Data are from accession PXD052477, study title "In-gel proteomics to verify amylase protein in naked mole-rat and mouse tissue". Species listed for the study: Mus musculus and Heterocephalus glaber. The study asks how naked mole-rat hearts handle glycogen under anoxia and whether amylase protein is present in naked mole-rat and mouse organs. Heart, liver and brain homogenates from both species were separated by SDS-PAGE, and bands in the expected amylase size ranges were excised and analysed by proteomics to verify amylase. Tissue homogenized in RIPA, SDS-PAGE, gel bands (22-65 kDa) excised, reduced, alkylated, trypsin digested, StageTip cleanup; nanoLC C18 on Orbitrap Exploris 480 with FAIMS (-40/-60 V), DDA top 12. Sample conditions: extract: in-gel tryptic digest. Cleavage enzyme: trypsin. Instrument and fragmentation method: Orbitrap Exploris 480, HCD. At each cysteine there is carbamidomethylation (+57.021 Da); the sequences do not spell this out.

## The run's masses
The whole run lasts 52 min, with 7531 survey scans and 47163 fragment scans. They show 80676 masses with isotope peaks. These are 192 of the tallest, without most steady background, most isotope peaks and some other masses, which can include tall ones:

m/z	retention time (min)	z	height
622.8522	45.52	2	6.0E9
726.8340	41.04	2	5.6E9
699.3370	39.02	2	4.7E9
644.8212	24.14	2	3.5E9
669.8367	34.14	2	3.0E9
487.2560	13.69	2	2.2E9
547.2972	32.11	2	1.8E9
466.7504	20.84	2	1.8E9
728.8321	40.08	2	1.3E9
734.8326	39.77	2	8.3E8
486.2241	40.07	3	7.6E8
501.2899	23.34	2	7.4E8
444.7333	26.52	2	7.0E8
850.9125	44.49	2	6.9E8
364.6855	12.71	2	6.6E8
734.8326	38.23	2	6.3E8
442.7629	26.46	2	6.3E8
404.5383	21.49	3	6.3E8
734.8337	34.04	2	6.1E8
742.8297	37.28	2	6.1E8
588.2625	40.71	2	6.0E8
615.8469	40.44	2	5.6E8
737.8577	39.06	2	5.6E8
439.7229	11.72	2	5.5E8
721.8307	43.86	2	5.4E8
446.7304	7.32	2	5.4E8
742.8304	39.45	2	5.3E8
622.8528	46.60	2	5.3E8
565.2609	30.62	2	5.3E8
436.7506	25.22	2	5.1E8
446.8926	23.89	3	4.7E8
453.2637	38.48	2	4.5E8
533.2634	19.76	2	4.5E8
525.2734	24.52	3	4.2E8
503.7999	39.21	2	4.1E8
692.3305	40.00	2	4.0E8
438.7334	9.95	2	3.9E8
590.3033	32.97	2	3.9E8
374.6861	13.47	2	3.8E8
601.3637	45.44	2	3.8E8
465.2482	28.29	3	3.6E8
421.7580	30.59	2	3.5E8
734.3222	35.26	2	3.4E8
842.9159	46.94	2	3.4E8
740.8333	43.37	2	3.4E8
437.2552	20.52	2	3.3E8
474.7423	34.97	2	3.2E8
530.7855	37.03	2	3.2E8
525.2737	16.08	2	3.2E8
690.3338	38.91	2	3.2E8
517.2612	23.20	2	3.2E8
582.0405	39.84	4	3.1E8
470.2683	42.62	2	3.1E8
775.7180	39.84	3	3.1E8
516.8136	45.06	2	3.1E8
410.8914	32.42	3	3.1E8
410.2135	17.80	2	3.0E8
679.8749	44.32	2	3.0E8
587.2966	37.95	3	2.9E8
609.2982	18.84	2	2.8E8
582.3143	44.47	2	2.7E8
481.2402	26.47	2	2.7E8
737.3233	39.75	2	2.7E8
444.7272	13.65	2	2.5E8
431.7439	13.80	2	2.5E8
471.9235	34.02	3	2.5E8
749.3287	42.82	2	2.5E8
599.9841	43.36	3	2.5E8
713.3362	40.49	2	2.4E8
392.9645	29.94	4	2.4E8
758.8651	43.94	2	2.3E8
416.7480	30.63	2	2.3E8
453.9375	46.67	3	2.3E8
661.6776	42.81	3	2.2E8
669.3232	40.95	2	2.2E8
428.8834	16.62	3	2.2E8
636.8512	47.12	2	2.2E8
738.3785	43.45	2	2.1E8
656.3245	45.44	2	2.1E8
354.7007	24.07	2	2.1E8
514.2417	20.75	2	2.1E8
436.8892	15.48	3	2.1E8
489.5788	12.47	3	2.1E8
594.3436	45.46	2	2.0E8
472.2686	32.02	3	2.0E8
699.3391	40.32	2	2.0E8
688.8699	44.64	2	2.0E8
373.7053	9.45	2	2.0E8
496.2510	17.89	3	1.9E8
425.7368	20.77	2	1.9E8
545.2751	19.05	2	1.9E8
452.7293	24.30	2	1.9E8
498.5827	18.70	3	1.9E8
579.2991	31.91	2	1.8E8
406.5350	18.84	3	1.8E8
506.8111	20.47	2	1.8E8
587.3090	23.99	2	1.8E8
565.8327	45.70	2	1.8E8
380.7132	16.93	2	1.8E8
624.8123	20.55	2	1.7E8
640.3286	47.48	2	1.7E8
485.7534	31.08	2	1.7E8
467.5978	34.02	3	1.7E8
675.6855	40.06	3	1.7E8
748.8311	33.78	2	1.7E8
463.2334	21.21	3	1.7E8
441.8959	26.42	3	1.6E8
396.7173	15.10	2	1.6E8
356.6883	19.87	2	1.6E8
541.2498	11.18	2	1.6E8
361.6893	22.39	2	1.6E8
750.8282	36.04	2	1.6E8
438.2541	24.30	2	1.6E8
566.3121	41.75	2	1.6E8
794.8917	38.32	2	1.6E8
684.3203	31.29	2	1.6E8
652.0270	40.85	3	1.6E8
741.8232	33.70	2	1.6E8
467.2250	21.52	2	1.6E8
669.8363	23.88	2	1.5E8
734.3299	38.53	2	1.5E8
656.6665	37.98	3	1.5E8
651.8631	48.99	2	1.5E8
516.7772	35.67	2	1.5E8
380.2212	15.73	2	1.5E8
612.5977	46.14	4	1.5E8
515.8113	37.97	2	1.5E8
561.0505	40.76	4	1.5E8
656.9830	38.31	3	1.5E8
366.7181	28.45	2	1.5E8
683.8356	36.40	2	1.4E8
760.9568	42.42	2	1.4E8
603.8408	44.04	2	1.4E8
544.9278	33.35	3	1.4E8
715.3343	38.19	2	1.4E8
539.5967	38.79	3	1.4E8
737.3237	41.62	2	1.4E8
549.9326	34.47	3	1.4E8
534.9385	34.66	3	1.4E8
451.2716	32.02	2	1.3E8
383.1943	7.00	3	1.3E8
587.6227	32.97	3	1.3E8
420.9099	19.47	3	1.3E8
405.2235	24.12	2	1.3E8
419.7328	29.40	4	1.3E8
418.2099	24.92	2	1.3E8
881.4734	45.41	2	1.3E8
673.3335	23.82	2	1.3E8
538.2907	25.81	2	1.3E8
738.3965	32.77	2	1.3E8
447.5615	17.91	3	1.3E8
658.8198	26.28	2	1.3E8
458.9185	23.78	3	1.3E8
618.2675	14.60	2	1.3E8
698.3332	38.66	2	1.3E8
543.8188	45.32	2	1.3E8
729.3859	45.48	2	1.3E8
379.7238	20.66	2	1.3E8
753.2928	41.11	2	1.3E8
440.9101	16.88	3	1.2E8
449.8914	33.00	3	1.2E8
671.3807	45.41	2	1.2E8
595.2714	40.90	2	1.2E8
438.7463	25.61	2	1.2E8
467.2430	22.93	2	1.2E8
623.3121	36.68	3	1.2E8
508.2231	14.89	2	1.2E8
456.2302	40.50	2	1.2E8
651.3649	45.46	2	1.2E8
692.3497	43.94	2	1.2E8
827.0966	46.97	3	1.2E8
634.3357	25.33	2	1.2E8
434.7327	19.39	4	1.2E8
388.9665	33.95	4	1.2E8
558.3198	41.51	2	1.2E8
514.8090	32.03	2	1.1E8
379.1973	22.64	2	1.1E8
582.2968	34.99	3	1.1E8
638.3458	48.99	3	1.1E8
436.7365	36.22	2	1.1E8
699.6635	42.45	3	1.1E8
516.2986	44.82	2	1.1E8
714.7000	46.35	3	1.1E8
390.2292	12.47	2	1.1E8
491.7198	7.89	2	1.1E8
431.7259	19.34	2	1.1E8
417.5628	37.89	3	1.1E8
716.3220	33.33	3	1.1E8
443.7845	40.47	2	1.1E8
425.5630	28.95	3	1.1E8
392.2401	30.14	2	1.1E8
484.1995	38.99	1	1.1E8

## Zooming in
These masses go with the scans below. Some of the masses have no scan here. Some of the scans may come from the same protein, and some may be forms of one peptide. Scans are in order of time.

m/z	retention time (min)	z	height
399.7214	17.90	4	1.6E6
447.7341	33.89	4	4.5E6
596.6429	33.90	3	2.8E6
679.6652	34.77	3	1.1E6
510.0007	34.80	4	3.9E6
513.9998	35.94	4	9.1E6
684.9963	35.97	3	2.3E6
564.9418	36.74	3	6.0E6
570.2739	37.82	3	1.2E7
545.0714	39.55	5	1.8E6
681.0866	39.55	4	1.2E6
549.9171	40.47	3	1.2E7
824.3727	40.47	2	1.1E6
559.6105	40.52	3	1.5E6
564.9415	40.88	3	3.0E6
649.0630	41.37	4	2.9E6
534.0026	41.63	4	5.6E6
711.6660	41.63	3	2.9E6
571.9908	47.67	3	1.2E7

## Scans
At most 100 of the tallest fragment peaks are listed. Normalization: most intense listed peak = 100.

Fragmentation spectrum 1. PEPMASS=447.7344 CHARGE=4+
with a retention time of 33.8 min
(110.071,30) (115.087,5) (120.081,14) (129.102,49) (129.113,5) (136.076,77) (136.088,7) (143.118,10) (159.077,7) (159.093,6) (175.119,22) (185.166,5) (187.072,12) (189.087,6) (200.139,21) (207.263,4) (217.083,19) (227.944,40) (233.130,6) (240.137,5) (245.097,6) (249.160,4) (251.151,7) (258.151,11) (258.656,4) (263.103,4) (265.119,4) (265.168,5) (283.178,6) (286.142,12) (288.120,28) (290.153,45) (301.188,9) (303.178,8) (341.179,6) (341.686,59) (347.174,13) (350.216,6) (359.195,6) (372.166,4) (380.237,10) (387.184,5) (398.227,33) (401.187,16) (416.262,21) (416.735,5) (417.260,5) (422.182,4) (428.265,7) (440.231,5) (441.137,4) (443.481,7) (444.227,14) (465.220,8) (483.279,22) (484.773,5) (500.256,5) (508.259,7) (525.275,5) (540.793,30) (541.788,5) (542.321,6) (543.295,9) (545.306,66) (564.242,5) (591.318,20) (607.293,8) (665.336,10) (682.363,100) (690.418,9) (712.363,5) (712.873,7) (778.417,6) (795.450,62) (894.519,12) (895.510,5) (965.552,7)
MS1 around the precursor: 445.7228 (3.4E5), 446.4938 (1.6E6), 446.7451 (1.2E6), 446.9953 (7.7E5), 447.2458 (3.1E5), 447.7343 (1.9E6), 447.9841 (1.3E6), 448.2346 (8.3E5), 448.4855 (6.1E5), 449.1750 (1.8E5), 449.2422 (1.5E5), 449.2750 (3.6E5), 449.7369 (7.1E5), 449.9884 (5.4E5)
Peak assignments: y1 +R at 175.12, y2 +Q at 303.18, y3 +I at 416.26, y4 +E at 545.31, y5 +H at 682.36, y5^2 at 341.69, y6 +I at 795.45, y6^2 at 398.23, y7 +V at 894.52, y8 +A at 965.55, y8^2 at 483.28, y9^2 +D at 540.79, y10^2 +T at 591.32, b2 +AK at 200.14, b3 +M[Oxidation] at 347.17, b4 +P at 444.23, b5 +Y at 607.29, y5-NH3 at 665.34, y6-NH3 at 778.42, y12-H2O^2 at 712.36, b3-CH4SO at 283.18, b5-CH4SO at 543.30, parent-NH3^4 at 443.48, int. DA-CO at 159.08, int. DA at 187.07, int. TD-CO at 189.09, int. TD at 217.08, int. M[Oxidation]P at 245.10, int. IH at 251.15, int. YT at 265.12, int. DAV at 286.14, int. TDA at 288.12, int. VIH at 350.22, imm H at 110.07, imm R at 129.11, imm Y at 136.08
Best match: AKM[Oxidation]PYTDAVIHEIQR (prob. 0.95)
Source protein: Cytochrome P450 (LOC101706775, G5C9W4, Heterocephalus glaber)

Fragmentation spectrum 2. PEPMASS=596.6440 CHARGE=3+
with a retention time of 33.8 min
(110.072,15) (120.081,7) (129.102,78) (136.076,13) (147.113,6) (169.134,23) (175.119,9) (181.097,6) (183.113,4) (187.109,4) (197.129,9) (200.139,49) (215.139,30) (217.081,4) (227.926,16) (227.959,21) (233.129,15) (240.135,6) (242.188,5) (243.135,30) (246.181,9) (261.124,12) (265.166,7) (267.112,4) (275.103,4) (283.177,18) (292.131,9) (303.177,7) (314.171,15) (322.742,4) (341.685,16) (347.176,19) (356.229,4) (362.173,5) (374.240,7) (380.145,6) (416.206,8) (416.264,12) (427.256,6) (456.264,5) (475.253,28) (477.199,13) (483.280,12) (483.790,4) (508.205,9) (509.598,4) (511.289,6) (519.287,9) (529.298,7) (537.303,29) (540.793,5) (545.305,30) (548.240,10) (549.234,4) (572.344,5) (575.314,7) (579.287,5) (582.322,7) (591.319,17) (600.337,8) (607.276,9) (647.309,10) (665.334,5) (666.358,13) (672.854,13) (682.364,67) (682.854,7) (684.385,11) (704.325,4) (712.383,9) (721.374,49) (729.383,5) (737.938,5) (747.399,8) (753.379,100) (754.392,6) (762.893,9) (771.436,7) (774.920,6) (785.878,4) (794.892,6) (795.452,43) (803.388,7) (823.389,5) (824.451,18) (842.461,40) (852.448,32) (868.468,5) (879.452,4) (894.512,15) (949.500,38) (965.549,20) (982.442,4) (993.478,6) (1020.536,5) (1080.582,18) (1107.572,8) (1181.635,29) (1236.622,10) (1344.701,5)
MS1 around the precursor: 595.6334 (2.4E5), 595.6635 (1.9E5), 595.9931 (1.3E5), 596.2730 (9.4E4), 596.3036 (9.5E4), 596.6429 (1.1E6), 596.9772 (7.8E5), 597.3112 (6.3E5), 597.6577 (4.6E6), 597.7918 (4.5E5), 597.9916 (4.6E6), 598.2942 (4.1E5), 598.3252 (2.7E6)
The same neutral mass as scan 1, in a different charge state and at about the same time. Recurring here: that scan's y5, y5^2, y6, y7, y8, y8^2, y9^2 and y10^2.
Peak assignments: y1 +R at 175.12, y2 +Q at 303.18, y3 +I at 416.26, y4 +E at 545.31, y5 +H at 682.36, y5^2 at 341.69, y6 +I at 795.45, y7 +V at 894.51, y8 +A at 965.55, y8^2 at 483.28, y9 +D at 1080.58, y9^2 at 540.79, y10 +T at 1181.64, y10^2 at 591.32, y11 +Y at 1344.70, y11^2 at 672.85, y12^2 +P at 721.37, y13^2 +M[Oxidation] at 794.89, b2 +AK at 200.14, b3 +M[Oxidation] at 347.18, b9 at 993.48, y5-NH3 at 665.33, y13-CH4SO^2 at 762.89, b2-NH3 at 183.11, b3-CH4SO at 283.18, parent-CH4SO^3 at 575.31, int. PYT at 362.17, int. YTD at 380.15, int. PYTD at 477.20, int. PYTDA at 548.24, int. PYTDAV at 647.31, imm H at 110.07, imm Y at 136.08
Best match: AKM[Oxidation]PYTDAVIHEIQR (prob. 0.99)
Source protein: Cytochrome P450 (LOC101706775, G5C9W4, Heterocephalus glaber)

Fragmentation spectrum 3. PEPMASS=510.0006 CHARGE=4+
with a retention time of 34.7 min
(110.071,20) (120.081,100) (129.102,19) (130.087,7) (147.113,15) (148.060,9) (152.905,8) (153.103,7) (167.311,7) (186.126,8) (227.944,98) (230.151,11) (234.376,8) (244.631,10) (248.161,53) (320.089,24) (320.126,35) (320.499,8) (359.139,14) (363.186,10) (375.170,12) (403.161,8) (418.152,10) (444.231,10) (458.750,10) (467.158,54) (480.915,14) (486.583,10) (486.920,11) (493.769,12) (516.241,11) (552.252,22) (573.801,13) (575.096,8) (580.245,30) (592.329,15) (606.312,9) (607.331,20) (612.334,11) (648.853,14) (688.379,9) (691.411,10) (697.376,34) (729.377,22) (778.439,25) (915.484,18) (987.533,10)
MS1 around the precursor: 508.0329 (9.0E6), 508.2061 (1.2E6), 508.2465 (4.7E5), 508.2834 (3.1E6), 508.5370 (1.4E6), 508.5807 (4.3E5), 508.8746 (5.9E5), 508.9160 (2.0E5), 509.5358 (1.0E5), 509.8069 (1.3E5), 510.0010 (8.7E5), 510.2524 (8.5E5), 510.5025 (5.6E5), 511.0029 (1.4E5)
Peak assignments: y1 +K at 147.11, y2 +T at 248.16, y3 +D at 363.19, y5 +TK at 592.33, y6 +V at 691.41, y7 +S at 778.44, y8 +H at 915.48, y9^2 +A at 493.77, y11^2 +NL at 607.33, y13^2 +PM[Oxidation] at 729.38, y13^3 at 486.58, b3 +FGD at 320.13, b4 +M[Oxidation] at 467.16, b5 +I at 580.25, y1-H2O at 129.10, y1-NH3 at 130.09, y2-H2O at 230.15, y13-CH4SO^2 at 697.38, b4-CH4SO at 403.16, a5 at 552.25, int. GDM[Oxidation] at 320.09, int. PM[Oxidation]N at 359.14, int. M[Oxidation]NL at 375.17, imm H at 110.07, imm F at 120.08, y13^3 isotope at 486.92
Best match: FGDM[Oxidation]IPM[Oxidation]NLAHSVTKDTK (prob. 0.99)
Source protein: Cytochrome P450 (LOC101706775, G5C9W4, Heterocephalus glaber)

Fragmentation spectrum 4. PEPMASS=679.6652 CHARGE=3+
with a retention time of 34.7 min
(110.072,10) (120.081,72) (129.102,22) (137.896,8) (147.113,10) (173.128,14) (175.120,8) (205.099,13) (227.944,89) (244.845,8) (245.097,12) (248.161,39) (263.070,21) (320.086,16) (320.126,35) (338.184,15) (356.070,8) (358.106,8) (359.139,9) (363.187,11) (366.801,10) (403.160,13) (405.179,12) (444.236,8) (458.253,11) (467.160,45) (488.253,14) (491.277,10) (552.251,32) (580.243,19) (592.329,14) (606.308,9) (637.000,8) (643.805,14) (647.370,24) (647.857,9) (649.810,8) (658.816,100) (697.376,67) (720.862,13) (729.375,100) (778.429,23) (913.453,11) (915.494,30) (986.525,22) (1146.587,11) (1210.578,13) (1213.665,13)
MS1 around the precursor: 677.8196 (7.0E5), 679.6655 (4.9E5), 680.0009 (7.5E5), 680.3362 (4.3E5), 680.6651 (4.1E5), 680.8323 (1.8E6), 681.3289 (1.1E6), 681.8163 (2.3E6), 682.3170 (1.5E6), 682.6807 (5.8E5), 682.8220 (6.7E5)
The same neutral mass as scan 3, at another charge and at about the same time. The peaks in common include that scan's b5, y1, y2, y3, y5, y7, y8 and y13^2.
Peak assignments: y1 +K at 147.11, y2 +T at 248.16, y3 +D at 363.19, y4 +K at 491.28, y5 +T at 592.33, y7 +SV at 778.43, y8 +H at 915.49, y8^2 at 458.25, y9 +A at 986.53, y11 +NL at 1213.67, y13^2 +PM[Oxidation] at 729.38, b2 +FG at 205.10, b3 +D at 320.13, b4 +M[Oxidation] at 467.16, b5 +I at 580.24, y1-H2O at 129.10, y13-CH4SO^2 at 697.38, y13-NH3^2 at 720.86, b4-CH4SO at 403.16, a5 at 552.25, int. PM[Oxidation] at 245.10, int. DM[Oxidation] at 263.07, int. PM[Oxidation]N at 359.14, imm H at 110.07, imm F at 120.08
Best match: FGDM[Oxidation]IPM[Oxidation]NLAHSVTKDTK (prob. 0.99)
Source protein: Cytochrome P450 (LOC101706775, G5C9W4, Heterocephalus glaber)

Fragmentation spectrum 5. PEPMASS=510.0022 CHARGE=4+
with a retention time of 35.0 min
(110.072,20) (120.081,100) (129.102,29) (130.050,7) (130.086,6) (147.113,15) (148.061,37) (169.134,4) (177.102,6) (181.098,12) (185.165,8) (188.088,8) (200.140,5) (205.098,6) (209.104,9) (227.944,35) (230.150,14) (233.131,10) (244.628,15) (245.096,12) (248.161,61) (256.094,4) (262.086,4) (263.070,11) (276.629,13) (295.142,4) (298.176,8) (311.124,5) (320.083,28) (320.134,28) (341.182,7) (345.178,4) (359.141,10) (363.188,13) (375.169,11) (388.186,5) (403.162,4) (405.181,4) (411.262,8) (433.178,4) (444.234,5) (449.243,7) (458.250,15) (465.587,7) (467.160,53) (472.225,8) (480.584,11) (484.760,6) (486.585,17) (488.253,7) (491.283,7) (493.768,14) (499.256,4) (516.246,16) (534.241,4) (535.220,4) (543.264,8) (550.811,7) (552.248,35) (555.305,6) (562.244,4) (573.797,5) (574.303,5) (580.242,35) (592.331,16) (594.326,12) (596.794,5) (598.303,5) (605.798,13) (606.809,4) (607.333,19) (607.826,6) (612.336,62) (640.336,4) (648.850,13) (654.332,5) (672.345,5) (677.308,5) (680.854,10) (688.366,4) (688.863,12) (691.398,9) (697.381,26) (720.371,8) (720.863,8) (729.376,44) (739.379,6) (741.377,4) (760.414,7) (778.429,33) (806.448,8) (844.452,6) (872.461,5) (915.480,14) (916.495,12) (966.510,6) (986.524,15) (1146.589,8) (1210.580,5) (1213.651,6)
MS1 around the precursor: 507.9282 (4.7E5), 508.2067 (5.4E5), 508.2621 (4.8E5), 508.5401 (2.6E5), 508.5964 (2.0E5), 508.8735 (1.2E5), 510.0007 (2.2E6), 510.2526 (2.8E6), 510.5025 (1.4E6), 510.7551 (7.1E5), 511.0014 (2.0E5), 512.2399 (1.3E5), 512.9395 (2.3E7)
Same neutral mass as scan 4, at another charge and at about the same time. Shared peaks include scan 4's y4, y5, y7, y8, y8^2, y9, y11 and y13^2.
Peak assignments: y1 +K at 147.11, y2 +T at 248.16, y3 +D at 363.19, y4 +K at 491.28, y5 +T at 592.33, y6 +V at 691.40, y7 +S at 778.43, y8 +H at 915.48, y8^2 at 458.25, y9 +A at 986.52, y9^2 at 493.77, y11 +NL at 1213.65, y11^2 at 607.33, y12^2 +M[Oxidation] at 680.85, y13^2 +P at 729.38, y13^3 at 486.59, b2 +FG at 205.10, b4 +DM[Oxidation] at 467.16, b5 +I at 580.24, y1-H2O at 129.10, y1-NH3 at 130.09, y2-H2O at 230.15, y3-H2O at 345.18, y7-H2O at 760.41, y8-H2O^2 at 449.24, y9-H2O^2 at 484.76, y12-CH4SO^2 at 648.85, y13-CH4SO^2 at 697.38, y13-H2O^2 at 720.37, y13-NH3^2 at 720.86, b4-CH4SO at 403.16, b5-CH4SO at 516.25, a2 at 177.10, a5 at 552.25, int. AH at 209.10, int. PM[Oxidation] at 245.10, int. M[Oxidation]N at 262.09, int. DM[Oxidation] at 263.07, int. PM[Oxidation]N at 359.14, int. M[Oxidation]NL at 375.17, int. GDM[Oxidation]I at 433.18, int. IPM[Oxidation]N at 472.23, int. PM[Oxidation]NLA at 543.26, imm H at 110.07, imm F at 120.08
Best match: FGDM[Oxidation]IPM[Oxidation]NLAHSVTKDTK (prob. 0.99)
Source protein: Cytochrome P450 (LOC101706775, G5C9W4, Heterocephalus glaber)

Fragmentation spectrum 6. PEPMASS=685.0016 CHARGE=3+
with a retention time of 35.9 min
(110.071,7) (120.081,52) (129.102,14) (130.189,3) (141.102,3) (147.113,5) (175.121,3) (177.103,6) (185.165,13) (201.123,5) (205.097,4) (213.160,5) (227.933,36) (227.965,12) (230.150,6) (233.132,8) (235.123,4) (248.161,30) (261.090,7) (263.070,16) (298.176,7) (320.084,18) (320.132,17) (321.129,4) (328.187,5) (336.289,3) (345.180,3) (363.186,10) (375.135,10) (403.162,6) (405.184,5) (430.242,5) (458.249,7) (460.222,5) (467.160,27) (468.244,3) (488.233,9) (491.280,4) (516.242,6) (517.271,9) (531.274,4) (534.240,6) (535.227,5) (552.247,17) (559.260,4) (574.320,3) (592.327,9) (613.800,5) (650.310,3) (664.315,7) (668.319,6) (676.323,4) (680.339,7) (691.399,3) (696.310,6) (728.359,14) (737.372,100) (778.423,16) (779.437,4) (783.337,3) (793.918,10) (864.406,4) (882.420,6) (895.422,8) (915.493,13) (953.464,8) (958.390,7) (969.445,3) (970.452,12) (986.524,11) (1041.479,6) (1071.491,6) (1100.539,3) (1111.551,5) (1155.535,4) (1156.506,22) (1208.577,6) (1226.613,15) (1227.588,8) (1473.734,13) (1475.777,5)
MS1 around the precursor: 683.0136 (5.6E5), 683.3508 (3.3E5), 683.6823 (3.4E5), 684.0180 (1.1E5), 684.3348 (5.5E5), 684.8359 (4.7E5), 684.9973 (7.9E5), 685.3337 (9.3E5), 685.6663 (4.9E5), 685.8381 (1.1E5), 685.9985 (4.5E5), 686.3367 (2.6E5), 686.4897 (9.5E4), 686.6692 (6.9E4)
Compared with scan 5, this peptide measures about 16.00 Da heavier. Shared peaks include scan 5's y3, y4, y5, y6, y7, y8, y8^2 and y9. Moved by the same mass, divided by the ion's charge: that scan's y13^2 to 737.37.
Peak assignments: y1 +K at 147.11, y2 +T at 248.16, y3 +D at 363.19, y4 +K at 491.28, y5 +T at 592.33, y6 +V at 691.40, y7 +S at 778.42, y8 +H at 915.49, y8^2 at 458.25, y9 +A at 986.52, y13 at 1473.73, y13^2 at 737.37, y14^2 +I at 793.92, y17^2 +GDM[Oxidation] at 953.46, b2 +FG at 205.10, b4 +DM[Oxidation] at 467.16, y1-H2O at 129.10, y2-H2O at 230.15, y3-H2O at 345.18, y5-H2O at 574.32, y12-NH3^2 at 680.34, y13-H2O^2 at 728.36, b4-CH4SO at 403.16, b5-CH4SO at 516.24, a2 at 177.10, int. VT at 201.12, int. PM[Dioxidation] at 261.09, int. DM[Oxidation] at 263.07, int. PM[Dioxidation]N at 375.14, int. PM[Dioxidation]NLAH at 696.31, imm H at 110.07, imm F at 120.08
Best match: FGDM[Oxidation]IPM[Dioxidation]NLAHSVTKDTK (prob. 0.85)
Source protein: Cytochrome P450 (LOC101706775, G5C9W4, Heterocephalus glaber)

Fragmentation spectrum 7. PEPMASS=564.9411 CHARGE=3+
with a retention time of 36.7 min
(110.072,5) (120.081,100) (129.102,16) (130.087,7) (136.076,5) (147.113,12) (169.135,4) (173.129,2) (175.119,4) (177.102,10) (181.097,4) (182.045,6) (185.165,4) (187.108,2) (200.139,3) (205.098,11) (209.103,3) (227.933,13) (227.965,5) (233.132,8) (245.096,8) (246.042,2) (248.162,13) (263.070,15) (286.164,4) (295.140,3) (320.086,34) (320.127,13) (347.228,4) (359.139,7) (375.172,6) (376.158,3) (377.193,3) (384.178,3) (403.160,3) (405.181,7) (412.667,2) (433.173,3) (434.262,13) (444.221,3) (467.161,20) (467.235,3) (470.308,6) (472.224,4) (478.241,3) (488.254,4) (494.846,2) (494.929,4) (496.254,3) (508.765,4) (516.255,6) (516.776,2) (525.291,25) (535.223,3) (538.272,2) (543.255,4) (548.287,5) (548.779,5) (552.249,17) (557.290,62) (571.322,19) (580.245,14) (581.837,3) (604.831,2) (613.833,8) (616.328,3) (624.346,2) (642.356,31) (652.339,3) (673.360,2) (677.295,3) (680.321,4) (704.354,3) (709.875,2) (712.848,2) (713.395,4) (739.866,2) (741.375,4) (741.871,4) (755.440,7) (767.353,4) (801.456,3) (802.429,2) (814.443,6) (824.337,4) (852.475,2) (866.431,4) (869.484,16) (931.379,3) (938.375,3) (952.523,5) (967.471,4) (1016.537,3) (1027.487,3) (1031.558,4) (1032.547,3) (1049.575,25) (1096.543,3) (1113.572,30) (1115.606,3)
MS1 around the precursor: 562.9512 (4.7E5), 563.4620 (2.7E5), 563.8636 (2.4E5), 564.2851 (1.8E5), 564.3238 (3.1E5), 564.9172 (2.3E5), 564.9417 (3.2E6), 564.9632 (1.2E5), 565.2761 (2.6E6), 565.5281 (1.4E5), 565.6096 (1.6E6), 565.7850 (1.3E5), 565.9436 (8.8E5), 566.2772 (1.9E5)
Against scan 3, the neutral mass is about 344.17 Da lighter. Shared peaks include that scan's b3, b4, b5, y1 and y2. Moved by the same mass, divided by the ion's charge: scan 3's y7 to 434.26 (y4 here), y8 to 571.32 (y5 here), y13^2 to 557.29 (y10^2 here).
Peak assignments: y1 +K at 147.11, y2 +T at 248.16, y3 +V at 347.23, y4 +S at 434.26, y5 +H at 571.32, y5^2 at 286.16, y6 +A at 642.36, y7 +L at 755.44, y8 +N at 869.48, y9^2 +M[Oxidation] at 508.77, y10 +P at 1113.57, y10^2 at 557.29, y11^2 +I at 613.83, b2 +FG at 205.10, b3 +D at 320.13, b4 +M[Oxidation] at 467.16, b5 +I at 580.25, b6 +P at 677.30, b7 +M[Oxidation] at 824.34, b8 +N at 938.38, y1-H2O at 129.10, y1-NH3 at 130.09, y6-H2O at 624.35, y9-CH4SO at 952.52, y10-CH4SO at 1049.58, y10-NH3 at 1096.54, y10-CH4SO^2 at 525.29, y10-H2O^2 at 548.29, y10-NH3^2 at 548.78, y11-CH4SO^2 at 581.84, y11-H2O^2 at 604.83, b4-CH4SO at 403.16, a2 at 177.10, a5 at 552.25, int. SV at 187.11, int. AH at 209.10, int. PM[Oxidation] at 245.10, int. DM[Oxidation] at 263.07, int. PM[Oxidation]N at 359.14, int. M[Oxidation]NL at 375.17, int. GDM[Oxidation]I at 433.17, int. IPM[Oxidation]N at 472.22, int. PM[Oxidation]NLAH at 680.32, imm H at 110.07, imm F at 120.08
Best match: FGDM[Oxidation]IPM[Oxidation]NLAHSVTK (prob. 0.99)
Source protein: Cytochrome P450 (LOC101706775, G5C9W4, Heterocephalus glaber)

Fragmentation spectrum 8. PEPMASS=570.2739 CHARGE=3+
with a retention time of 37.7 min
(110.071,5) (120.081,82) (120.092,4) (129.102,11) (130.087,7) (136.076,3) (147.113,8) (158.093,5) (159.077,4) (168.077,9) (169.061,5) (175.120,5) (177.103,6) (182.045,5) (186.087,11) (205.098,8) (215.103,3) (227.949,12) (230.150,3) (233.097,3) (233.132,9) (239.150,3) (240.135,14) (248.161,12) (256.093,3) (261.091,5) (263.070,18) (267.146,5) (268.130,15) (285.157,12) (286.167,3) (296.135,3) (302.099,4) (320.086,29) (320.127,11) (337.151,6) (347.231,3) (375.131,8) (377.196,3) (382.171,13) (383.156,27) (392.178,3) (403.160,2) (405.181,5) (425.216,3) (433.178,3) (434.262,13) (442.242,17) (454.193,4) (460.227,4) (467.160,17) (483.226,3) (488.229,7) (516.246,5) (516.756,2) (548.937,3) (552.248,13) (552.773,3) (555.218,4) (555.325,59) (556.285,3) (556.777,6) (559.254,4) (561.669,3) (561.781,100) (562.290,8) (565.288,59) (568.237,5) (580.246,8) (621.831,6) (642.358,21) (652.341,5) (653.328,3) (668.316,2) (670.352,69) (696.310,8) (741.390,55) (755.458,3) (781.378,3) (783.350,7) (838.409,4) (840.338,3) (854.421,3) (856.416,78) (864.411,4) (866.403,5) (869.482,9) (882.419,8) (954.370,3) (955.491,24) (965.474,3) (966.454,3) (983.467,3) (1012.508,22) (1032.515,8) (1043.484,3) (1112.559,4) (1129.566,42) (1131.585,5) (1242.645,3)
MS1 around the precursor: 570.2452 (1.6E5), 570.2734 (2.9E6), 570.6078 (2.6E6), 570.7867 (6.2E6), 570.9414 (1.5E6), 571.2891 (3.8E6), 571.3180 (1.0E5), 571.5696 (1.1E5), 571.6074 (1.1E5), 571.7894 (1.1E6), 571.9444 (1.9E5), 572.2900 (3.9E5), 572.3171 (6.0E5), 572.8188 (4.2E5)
Against scan 7, the neutral mass is about 16.00 Da heavier. The peaks in common include scan 7's b5, y1, y2, y3, y4, y5^2, y6 and y8. Shifted by that mass, divided by the ion's charge: that scan's b7 to 840.34, b8 to 954.37, y9^2 to 516.76, y10 to 1129.57, y10^2 to 565.29.
Peak assignments: y1 +K at 147.11, y2 +T at 248.16, y3 +V at 347.23, y4 +S at 434.26, y5^2 +H at 286.17, y6 +A at 642.36, y8 +NL at 869.48, y9 +M[Dioxidation] at 1032.52, y9^2 at 516.76, y10 +P at 1129.57, y10^2 at 565.29, y11 +I at 1242.65, y11^2 at 621.83, y14^2 +GDM[Oxidation] at 781.38, b2 +FG at 205.10, b3 +D at 320.13, b4 +M[Oxidation] at 467.16, b5 +I at 580.25, b7 +PM[Dioxidation] at 840.34, b8 +N at 954.37, y1-H2O at 129.10, y1-NH3 at 130.09, y2-H2O at 230.15, y10-NH3 at 1112.56, y10-H2O^2 at 556.29, y10-NH3^2 at 556.78, b4-CH4SO at 403.16, b5-CH4SO at 516.25, a2 at 177.10, a5 at 552.25, int. AHS at 296.14, int. HSVT at 425.22, int. GDM[Oxidation]I at 433.18, int. PM[Dioxidation]NLA at 559.25, imm H at 110.07, imm F at 120.08
Best match: FGDM[Oxidation]IPM[Dioxidation]NLAHSVTK (prob. 0.90)
Source protein: Cytochrome P450 (LOC101706775, G5C9W4, Heterocephalus glaber)

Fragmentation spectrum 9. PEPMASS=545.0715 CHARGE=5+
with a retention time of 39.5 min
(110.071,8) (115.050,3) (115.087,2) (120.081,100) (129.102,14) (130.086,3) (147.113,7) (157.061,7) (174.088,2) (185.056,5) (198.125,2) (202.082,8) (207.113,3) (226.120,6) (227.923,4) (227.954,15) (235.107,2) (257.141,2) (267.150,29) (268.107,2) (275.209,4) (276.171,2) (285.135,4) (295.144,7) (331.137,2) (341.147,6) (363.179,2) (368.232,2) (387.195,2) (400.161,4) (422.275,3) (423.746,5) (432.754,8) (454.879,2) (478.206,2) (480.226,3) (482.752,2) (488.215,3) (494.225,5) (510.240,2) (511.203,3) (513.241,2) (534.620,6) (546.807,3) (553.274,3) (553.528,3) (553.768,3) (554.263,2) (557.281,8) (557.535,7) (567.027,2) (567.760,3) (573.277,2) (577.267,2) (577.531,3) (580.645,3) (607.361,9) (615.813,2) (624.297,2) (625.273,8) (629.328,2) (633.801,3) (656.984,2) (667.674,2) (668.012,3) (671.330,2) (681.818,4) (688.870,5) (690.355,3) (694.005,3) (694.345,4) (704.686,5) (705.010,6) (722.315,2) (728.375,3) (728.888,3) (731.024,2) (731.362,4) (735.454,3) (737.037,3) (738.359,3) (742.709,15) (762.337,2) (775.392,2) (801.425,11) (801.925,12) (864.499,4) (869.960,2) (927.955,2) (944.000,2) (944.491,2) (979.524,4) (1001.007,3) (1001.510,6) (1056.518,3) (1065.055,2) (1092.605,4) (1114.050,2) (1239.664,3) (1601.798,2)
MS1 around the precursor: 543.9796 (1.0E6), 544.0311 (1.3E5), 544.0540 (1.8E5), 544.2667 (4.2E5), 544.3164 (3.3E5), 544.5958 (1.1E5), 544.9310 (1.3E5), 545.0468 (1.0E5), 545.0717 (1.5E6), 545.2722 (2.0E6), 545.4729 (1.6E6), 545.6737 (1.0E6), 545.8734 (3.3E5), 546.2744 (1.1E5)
Peak assignments: y1 +K at 147.11, y2 +K at 275.21, y3 +F at 422.28, y5 +GQ at 607.36, y6 +K at 735.45, y6^2 at 368.23, y7 +E at 864.50, y7^2 at 432.75, y8 +D at 979.52, y9 +L at 1092.61, y9^2 at 546.81, y10 +F at 1239.66, y11^2 +H at 688.87, y13^2 +PQ at 801.43, y13^3 at 534.62, y14^2 +H at 869.96, y15^3 +F at 629.33, y16^2 +D at 1001.01, y16^3 at 667.67, y18^3 +PQ at 742.71, b2 +FF at 295.14, y1-H2O at 129.10, y1-NH3 at 130.09, y7-H2O^2 at 423.75, y17-NH3^2 at 1056.52, b4-H2O at 478.21, a2 at 267.15, int. SN-CO at 174.09, int. PQ-CO at 198.13, int. SN at 202.08, int. FS-CO at 207.11, int. PQ at 226.12, int. FS at 235.11, int. FH-CO at 257.14, int. FK at 276.17, int. FH at 285.14, int. PQD at 341.15, int. HPQ at 363.18, int. DFH at 400.16, int. PQDF at 488.22, int. PQDFH at 625.27, int. PQHFLD at 738.36, imm H at 110.07, imm F at 120.08, y16^3 isotope at 668.01, y13^2 isotope at 801.93, y16^2 isotope at 1001.51
Best match: FFSNPQDFHPQHFLDEKGQFKK (prob. 0.99)
Source protein: Cytochrome P450 (LOC101706775, G5C9W4, Heterocephalus glaber)

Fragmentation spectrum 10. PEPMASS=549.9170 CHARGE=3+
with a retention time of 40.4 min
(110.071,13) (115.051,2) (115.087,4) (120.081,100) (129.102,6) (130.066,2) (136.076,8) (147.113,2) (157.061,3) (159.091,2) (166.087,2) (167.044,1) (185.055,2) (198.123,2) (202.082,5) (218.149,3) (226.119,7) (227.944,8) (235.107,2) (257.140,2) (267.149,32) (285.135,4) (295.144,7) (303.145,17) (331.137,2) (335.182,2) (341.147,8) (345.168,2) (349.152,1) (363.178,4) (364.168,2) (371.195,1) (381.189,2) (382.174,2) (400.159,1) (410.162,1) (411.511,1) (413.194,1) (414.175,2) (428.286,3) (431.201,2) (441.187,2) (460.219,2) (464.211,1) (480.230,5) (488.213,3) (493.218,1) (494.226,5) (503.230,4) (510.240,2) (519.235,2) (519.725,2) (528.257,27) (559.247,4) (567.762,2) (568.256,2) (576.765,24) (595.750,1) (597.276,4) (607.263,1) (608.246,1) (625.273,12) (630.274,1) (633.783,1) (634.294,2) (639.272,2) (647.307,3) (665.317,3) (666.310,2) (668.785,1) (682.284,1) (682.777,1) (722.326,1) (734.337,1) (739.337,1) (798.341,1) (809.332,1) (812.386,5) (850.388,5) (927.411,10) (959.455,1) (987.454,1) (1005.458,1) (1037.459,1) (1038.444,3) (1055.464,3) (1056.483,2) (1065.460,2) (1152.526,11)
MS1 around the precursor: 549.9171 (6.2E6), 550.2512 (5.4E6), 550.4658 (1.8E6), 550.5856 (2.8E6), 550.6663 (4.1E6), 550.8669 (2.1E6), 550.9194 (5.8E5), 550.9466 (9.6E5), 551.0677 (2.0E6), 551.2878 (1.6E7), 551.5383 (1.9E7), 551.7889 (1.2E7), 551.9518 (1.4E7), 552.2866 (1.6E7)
Peak assignments: y1 +F at 166.09, y2 +H at 303.15, y3 +Q at 431.20, y4 +P at 528.26, y5 +H at 665.32, y6 +F at 812.39, y7 +D at 927.41, y7^2 at 464.21, y8 +Q at 1055.46, y9 +P at 1152.53, y9^2 at 576.77, y10^2 +N at 633.78, b2 +FF at 295.14, b3 +S at 382.17, y2-H2O at 285.14, y3-H2O at 413.19, y3-NH3 at 414.18, y8-H2O at 1037.46, y8-NH3 at 1038.44, y8-H2O^2 at 519.24, y8-NH3^2 at 519.73, y9-H2O^2 at 567.76, y9-NH3^2 at 568.26, y10-NH3^2 at 625.27, y11-NH3^2 at 668.79, b3-H2O at 364.17, a2 at 267.15, int. PQ-CO at 198.12, int. SN at 202.08, int. PQ at 226.12, int. FS at 235.11, int. PQD at 341.15, int. FSN at 349.15, int. HPQ at 363.18, int. DFH at 400.16, int. PQDF at 488.21, int. PQDFHP at 722.33, imm H at 110.07, imm F at 120.08
Best match: FFSNPQDFHPQHF (prob. 0.99)
Source protein: Cytochrome P450 (LOC101706775, G5C9W4, Heterocephalus glaber)

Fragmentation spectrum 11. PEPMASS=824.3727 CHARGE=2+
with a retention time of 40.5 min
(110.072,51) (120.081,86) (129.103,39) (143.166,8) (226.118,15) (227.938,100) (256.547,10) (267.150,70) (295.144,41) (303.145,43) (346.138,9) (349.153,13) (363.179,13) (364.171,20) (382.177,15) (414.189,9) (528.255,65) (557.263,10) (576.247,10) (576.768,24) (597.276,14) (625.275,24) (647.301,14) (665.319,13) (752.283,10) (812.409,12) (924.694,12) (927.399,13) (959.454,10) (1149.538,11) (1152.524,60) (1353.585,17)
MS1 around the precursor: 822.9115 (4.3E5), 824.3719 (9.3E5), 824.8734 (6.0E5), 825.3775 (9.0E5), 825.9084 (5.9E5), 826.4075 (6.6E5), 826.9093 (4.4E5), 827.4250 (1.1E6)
Same neutral mass as scan 10, in a different charge state and at about the same time. Recurring here: that scan's b2, b3, y2, y4, y5, y7, y9 and y9^2.
Peak assignments: y2 +HF at 303.15, y4 +PQ at 528.26, y5 +H at 665.32, y7 +DF at 927.40, y9 +PQ at 1152.52, y9^2 at 576.77, y11 +SN at 1353.59, b2 +FF at 295.14, b3 +S at 382.18, y10-NH3^2 at 625.28, b3-H2O at 364.17, b5-NH3 at 576.25, a2 at 267.15, int. PQ at 226.12, int. FSN at 349.15, int. HPQ at 363.18, imm H at 110.07, imm F at 120.08
Best match: FFSNPQDFHPQHF (prob. 0.99)
Source protein: Cytochrome P450 (LOC101706775, G5C9W4, Heterocephalus glaber)

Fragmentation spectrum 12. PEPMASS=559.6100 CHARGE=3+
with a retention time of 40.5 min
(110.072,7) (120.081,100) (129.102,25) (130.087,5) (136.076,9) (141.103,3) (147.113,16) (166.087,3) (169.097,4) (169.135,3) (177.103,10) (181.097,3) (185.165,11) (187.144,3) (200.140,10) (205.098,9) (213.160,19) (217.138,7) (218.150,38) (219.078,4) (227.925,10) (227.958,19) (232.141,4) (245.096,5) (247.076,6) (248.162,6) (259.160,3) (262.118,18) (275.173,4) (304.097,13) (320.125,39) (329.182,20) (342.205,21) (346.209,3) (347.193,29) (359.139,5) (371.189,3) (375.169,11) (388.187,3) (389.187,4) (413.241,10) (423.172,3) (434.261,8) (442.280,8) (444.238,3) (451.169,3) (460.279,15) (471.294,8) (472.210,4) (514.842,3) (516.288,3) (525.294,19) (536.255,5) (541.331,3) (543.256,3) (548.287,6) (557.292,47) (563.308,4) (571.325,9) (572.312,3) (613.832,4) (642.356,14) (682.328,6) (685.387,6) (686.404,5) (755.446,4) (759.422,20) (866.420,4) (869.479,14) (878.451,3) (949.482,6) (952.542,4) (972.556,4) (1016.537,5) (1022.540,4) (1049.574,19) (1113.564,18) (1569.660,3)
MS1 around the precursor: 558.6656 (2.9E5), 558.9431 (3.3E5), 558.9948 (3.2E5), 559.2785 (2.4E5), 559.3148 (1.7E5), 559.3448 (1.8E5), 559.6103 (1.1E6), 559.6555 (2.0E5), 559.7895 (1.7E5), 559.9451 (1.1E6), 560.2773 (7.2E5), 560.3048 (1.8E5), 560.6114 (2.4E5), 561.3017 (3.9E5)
Relative to scan 7, the neutral mass is about 15.99 Da lighter. Shared peaks include scan 7's y4, y5, y6, y7, y8, y10, y10^2 and y11^2. Shifted by that mass: scan 7's b4 to 451.17.
Peak assignments: y1 +K at 147.11, y2 +T at 248.16, y4 +SV at 434.26, y5 +H at 571.33, y6 +A at 642.36, y7 +L at 755.45, y8 +N at 869.48, y9 +M[Oxidation] at 1016.54, y10 +P at 1113.56, y10^2 at 557.29, y11^2 +I at 613.83, b2 +FG at 205.10, b3 +D at 320.13, b4 +M at 451.17, y1-H2O at 129.10, y1-NH3 at 130.09, y10-CH4SO at 1049.57, y10-CH4SO^2 at 525.29, y10-H2O^2 at 548.29, a2 at 177.10, a4 at 423.17, int. GDM at 304.10, int. PM[Oxidation]N at 359.14, int. M[Oxidation]NL at 375.17, imm H at 110.07, imm F at 120.08
Best match: FGDMIPM[Oxidation]NLAHSVTK (prob. 0.99)
Source protein: Cytochrome P450 (LOC101706775, G5C9W4, Heterocephalus glaber)

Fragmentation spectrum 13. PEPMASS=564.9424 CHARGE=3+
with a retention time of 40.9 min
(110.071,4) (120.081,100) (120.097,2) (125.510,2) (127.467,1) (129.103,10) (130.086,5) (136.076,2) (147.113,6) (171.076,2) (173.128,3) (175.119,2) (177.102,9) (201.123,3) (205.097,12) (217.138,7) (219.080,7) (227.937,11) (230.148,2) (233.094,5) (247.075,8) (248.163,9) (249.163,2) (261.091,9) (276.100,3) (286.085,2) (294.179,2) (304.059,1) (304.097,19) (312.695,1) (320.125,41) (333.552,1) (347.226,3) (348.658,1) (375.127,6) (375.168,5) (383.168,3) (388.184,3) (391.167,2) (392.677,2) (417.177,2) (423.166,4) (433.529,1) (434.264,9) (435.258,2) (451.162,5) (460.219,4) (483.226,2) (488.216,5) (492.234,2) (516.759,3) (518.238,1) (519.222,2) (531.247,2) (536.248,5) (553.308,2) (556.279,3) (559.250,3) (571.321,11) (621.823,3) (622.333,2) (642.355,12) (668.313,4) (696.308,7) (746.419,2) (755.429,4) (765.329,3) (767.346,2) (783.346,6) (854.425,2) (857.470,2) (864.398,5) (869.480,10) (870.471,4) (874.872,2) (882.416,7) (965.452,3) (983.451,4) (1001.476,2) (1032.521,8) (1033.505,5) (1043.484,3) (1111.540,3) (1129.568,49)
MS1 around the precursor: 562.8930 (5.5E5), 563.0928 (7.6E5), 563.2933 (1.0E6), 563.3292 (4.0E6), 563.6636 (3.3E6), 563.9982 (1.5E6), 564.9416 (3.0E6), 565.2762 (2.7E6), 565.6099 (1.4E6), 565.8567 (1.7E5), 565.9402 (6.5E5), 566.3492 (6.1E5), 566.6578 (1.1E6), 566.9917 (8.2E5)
Same precursor as scan 7, but 4 min later. A modification may sit on another residue here, which would move the fragments between the two sites. Shared peaks include that scan's y1, y2, y3, y4, y5, y6, y7 and y8.
Peak assignments: y1 +K at 147.11, y2 +T at 248.16, y3 +V at 347.23, y4 +S at 434.26, y5 +H at 571.32, y6 +A at 642.36, y7 +L at 755.43, y8 +N at 869.48, y10 +P[Oxidation]M[Oxidation] at 1129.57, y11^2 +I at 621.82, b2 +FG at 205.10, b3 +D at 320.13, b4 +M at 451.16, y1-H2O at 129.10, y1-NH3 at 130.09, y2-H2O at 230.15, y5-H2O at 553.31, y10-H2O at 1111.54, y10-H2O^2 at 556.28, b14-NH3^2 at 765.33, a2 at 177.10, int. VT-CO at 173.13, int. VT at 201.12, int. DM-CO at 219.08, int. P[Oxidation]M[Oxidation]-CO at 233.09, int. DM at 247.08, int. P[Oxidation]M[Oxidation] at 261.09, int. GDM at 304.10, int. M[Oxidation]NL at 375.17, int. IP[Oxidation]M[Oxidation]N at 488.22, imm H at 110.07, imm F at 120.08
Best match: FGDMIP[Oxidation]M[Oxidation]NLAHSVTK (prob. 0.55) or FGDM[Oxidation]IPM[Oxidation]NLAHSVTK (prob. 0.45)
Localization is not certain.
Source protein: Cytochrome P450 (LOC101706775, G5C9W4, Heterocephalus glaber)

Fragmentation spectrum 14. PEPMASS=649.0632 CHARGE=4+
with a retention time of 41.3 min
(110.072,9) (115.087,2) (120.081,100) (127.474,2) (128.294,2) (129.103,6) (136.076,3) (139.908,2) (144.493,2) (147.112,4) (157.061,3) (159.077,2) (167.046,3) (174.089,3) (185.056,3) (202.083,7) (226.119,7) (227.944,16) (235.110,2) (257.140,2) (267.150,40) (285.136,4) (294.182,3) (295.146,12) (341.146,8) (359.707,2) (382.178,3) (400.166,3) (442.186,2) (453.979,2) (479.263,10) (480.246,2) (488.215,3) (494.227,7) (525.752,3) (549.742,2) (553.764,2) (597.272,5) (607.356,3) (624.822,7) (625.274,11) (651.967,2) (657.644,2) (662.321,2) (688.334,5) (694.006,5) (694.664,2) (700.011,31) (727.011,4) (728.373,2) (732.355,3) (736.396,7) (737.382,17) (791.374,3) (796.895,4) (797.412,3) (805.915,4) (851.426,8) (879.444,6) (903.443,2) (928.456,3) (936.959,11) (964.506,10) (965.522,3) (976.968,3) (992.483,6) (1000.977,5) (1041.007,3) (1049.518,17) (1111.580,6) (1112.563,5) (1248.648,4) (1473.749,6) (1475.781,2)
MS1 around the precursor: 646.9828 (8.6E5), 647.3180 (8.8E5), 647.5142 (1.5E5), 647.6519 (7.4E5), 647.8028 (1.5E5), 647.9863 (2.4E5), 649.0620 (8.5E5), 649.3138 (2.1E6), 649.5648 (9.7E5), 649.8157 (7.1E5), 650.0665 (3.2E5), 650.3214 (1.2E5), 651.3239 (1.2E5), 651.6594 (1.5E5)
Against scan 9, the neutral mass is about 128.10 Da lighter. The peaks in common include that scan's b2 and y1. Moved by the same mass: scan 9's y3 to 294.18 (y2 here), y5 to 479.26 (y4 here), y6 to 607.36 (y5 here), y7 to 736.40 (y6 here), y8 to 851.43 (y7 here).
Peak assignments: y1 +K at 147.11, y2 +F at 294.18, y4 +GQ at 479.26, y5 +K at 607.36, y6 +E at 736.40, y7 +D at 851.43, y8 +L at 964.51, y9 +F at 1111.58, y10 +H at 1248.65, y10^2 at 624.82, y12 +PQ at 1473.75, y12^2 at 737.38, y13^2 +H at 805.92, y14^2 +F at 879.44, y15^2 +D at 936.96, y16^2 +Q at 1000.98, y17^2 +P at 1049.52, y17^3 at 700.01, b2 +FF at 295.15, b3 +S at 382.18, y1-H2O at 129.10, y12-H2O^2 at 728.37, y13-H2O^2 at 796.90, y15-NH3^2 at 928.46, y16-NH3^2 at 992.48, y17-NH3^2 at 1041.01, a2 at 267.15, int. SN-CO at 174.09, int. SN at 202.08, int. PQ at 226.12, int. FS at 235.11, int. FH-CO at 257.14, int. FH at 285.14, int. PQD at 341.15, int. DFH at 400.17, int. PQDF at 488.22, int. PQDFH at 625.27, imm H at 110.07, imm F at 120.08
Best match: FFSNPQDFHPQHFLDEKGQFK (prob. 0.99)
Source protein: Cytochrome P450 (LOC101706775, G5C9W4, Heterocephalus glaber)

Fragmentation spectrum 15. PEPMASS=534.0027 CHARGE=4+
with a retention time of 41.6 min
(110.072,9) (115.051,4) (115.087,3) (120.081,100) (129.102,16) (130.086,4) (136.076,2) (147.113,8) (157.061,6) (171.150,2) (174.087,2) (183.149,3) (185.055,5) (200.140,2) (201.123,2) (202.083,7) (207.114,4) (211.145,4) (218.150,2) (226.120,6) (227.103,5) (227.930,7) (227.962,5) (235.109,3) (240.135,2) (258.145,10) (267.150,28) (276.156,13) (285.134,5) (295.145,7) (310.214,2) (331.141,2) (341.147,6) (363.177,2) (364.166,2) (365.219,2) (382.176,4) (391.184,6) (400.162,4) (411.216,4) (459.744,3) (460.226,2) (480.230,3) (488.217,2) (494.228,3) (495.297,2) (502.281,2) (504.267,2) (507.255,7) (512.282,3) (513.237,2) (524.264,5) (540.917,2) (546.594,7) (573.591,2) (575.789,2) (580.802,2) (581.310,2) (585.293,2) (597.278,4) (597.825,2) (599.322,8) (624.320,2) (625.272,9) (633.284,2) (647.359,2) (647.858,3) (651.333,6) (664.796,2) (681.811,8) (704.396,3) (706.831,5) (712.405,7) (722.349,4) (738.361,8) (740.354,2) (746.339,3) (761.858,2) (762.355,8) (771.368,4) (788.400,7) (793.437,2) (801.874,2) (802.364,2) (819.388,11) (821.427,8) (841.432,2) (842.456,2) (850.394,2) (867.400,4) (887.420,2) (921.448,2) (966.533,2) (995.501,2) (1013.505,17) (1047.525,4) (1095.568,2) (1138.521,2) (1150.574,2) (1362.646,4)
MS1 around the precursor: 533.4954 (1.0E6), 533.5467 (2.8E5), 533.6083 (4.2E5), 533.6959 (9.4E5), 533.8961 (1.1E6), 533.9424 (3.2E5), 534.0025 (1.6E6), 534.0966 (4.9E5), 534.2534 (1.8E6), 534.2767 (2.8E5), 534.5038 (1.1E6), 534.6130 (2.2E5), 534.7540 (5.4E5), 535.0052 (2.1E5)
Relative to scan 14, this peptide measures about 460.24 Da lighter. The peaks in common include scan 14's b2, b3 and y1. Moved by the same mass: scan 14's y6 to 276.16 (y2 here), y7 to 391.18 (y3 here), y8 to 504.27 (y4 here), y9 to 651.33 (y5 here), y10 to 788.40 (y6 here).
Peak assignments: y1 +K at 147.11, y2 +E at 276.16, y3 +D at 391.18, y4 +L at 504.27, y5 +F at 651.33, y6 +H at 788.40, y8 +PQ at 1013.51, y8^2 at 507.26, y9 +H at 1150.57, y9^2 at 575.79, y11^2 +DF at 706.83, y13^2 +PQ at 819.39, y13^3 at 546.59, b2 +FF at 295.15, b3 +S at 382.18, y1-H2O at 129.10, y1-NH3 at 130.09, y2-H2O at 258.15, y6-NH3 at 771.37, y8-H2O at 995.50, y12-H2O^2 at 761.86, y12-NH3^2 at 762.36, y14-H2O^2 at 867.40, b3-H2O at 364.17, b11-NH3^2 at 664.80, a2 at 267.15, int. SN-CO at 174.09, int. SN at 202.08, int. FS-CO at 207.11, int. PQ at 226.12, int. FS at 235.11, int. FH at 285.13, int. PQD at 341.15, int. HPQ at 363.18, int. DFH at 400.16, int. PQDF at 488.22, int. PQDFH at 625.27, int. PQHFLD at 738.36, imm H at 110.07, imm F at 120.08
Best match: FFSNPQDFHPQHFLDEK (prob. 0.99)
Source protein: Cytochrome P450 (LOC101706775, G5C9W4, Heterocephalus glaber)

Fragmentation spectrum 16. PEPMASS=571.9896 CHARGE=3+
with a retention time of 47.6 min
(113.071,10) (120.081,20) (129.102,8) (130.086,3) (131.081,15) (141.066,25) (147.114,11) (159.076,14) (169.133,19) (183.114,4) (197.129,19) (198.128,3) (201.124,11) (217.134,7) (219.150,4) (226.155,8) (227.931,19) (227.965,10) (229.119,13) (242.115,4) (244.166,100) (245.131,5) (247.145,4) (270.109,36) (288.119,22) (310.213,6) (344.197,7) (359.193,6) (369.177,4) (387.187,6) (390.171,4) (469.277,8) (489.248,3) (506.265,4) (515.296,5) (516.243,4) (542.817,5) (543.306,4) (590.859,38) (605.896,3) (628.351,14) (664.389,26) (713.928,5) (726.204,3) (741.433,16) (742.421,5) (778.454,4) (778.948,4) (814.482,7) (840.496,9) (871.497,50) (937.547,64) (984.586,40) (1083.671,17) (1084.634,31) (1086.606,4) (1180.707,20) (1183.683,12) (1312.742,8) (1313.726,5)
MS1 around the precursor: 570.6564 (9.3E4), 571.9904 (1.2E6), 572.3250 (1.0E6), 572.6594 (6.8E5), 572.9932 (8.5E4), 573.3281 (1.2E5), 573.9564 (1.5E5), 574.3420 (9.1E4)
Peak assignments: y1 +K at 147.11, y2 +P at 244.17, y3 +D at 359.19, y4 +R at 515.30, y7 +SVL at 814.48, y8 +G at 871.50, y9 +L at 984.59, y10 +V at 1083.67, y11 +P at 1180.71, y11^2 at 590.86, y12^2 +F at 664.39, y13^2 +V at 713.93, y14^2 +E at 778.45, b2 +GT at 159.08, b3 +E at 288.12, b4 +V at 387.19, y1-H2O at 129.10, y1-NH3 at 130.09, y2-H2O at 226.16, b2-H2O at 141.07, b3-H2O at 270.11, b4-H2O at 369.18, b5-H2O at 516.24, a2 at 131.08, int. PV-CO at 169.13, int. PV at 197.13, int. EV-CO at 201.12, int. FP-CO at 217.13, int. VF-CO at 219.15, int. EV at 229.12, int. FP at 245.13, int. VF at 247.15, int. PVL at 310.21, int. VFP at 344.20, imm F at 120.08
Best match: GTEVFPVLGSVLRDPK (prob. 0.99)
Source protein: Cytochrome P450 (LOC101706775, G5C9W4, Heterocephalus glaber)

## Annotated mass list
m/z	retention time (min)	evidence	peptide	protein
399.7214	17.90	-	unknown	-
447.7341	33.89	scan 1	AKM[Oxidation]PYTDAVIHEIQR	Cytochrome P450 (G5C9W4)
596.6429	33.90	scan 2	AKM[Oxidation]PYTDAVIHEIQR	Cytochrome P450 (G5C9W4)
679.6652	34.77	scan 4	FGDM[Oxidation]IPM[Oxidation]NLAHSVTKDTK	Cytochrome P450 (G5C9W4)
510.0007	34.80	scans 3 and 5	FGDM[Oxidation]IPM[Oxidation]NLAHSVTKDTK	Cytochrome P450 (G5C9W4)
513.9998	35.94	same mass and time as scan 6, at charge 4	FGDM[Oxidation]IPM[Dioxidation]NLAHSVTKDTK	Cytochrome P450 (G5C9W4)
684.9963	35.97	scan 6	FGDM[Oxidation]IPM[Dioxidation]NLAHSVTKDTK	Cytochrome P450 (G5C9W4)
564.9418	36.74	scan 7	FGDM[Oxidation]IPM[Oxidation]NLAHSVTK	Cytochrome P450 (G5C9W4)
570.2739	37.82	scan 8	FGDM[Oxidation]IPM[Dioxidation]NLAHSVTK	Cytochrome P450 (G5C9W4)
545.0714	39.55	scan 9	FFSNPQDFHPQHFLDEKGQFKK	Cytochrome P450 (G5C9W4)
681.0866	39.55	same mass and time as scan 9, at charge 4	FFSNPQDFHPQHFLDEKGQFKK	Cytochrome P450 (G5C9W4)
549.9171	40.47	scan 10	FFSNPQDFHPQHF	Cytochrome P450 (G5C9W4)
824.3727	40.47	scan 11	FFSNPQDFHPQHF	Cytochrome P450 (G5C9W4)
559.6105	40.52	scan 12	FGDMIPM[Oxidation]NLAHSVTK	Cytochrome P450 (G5C9W4)
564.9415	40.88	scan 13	FGDMIP[Oxidation]M[Oxidation]NLAHSVTK (site uncertain)	Cytochrome P450 (G5C9W4)
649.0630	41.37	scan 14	FFSNPQDFHPQHFLDEKGQFK	Cytochrome P450 (G5C9W4)
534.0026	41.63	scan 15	FFSNPQDFHPQHFLDEK	Cytochrome P450 (G5C9W4)
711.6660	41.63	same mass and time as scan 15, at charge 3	FFSNPQDFHPQHFLDEK	Cytochrome P450 (G5C9W4)
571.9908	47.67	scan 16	GTEVFPVLGSVLRDPK	Cytochrome P450 (G5C9W4)

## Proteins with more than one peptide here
- Scans 1, 2, 3, 4, 5, 6, 7, 8, 9, 10, 11, 12, 13, 14, 15 and 16: 8 peptides of Cytochrome P450 (LOC101706775, G5C9W4, Heterocephalus glaber). These scans cover residues 351-383 and 392-429 of its 498 residues.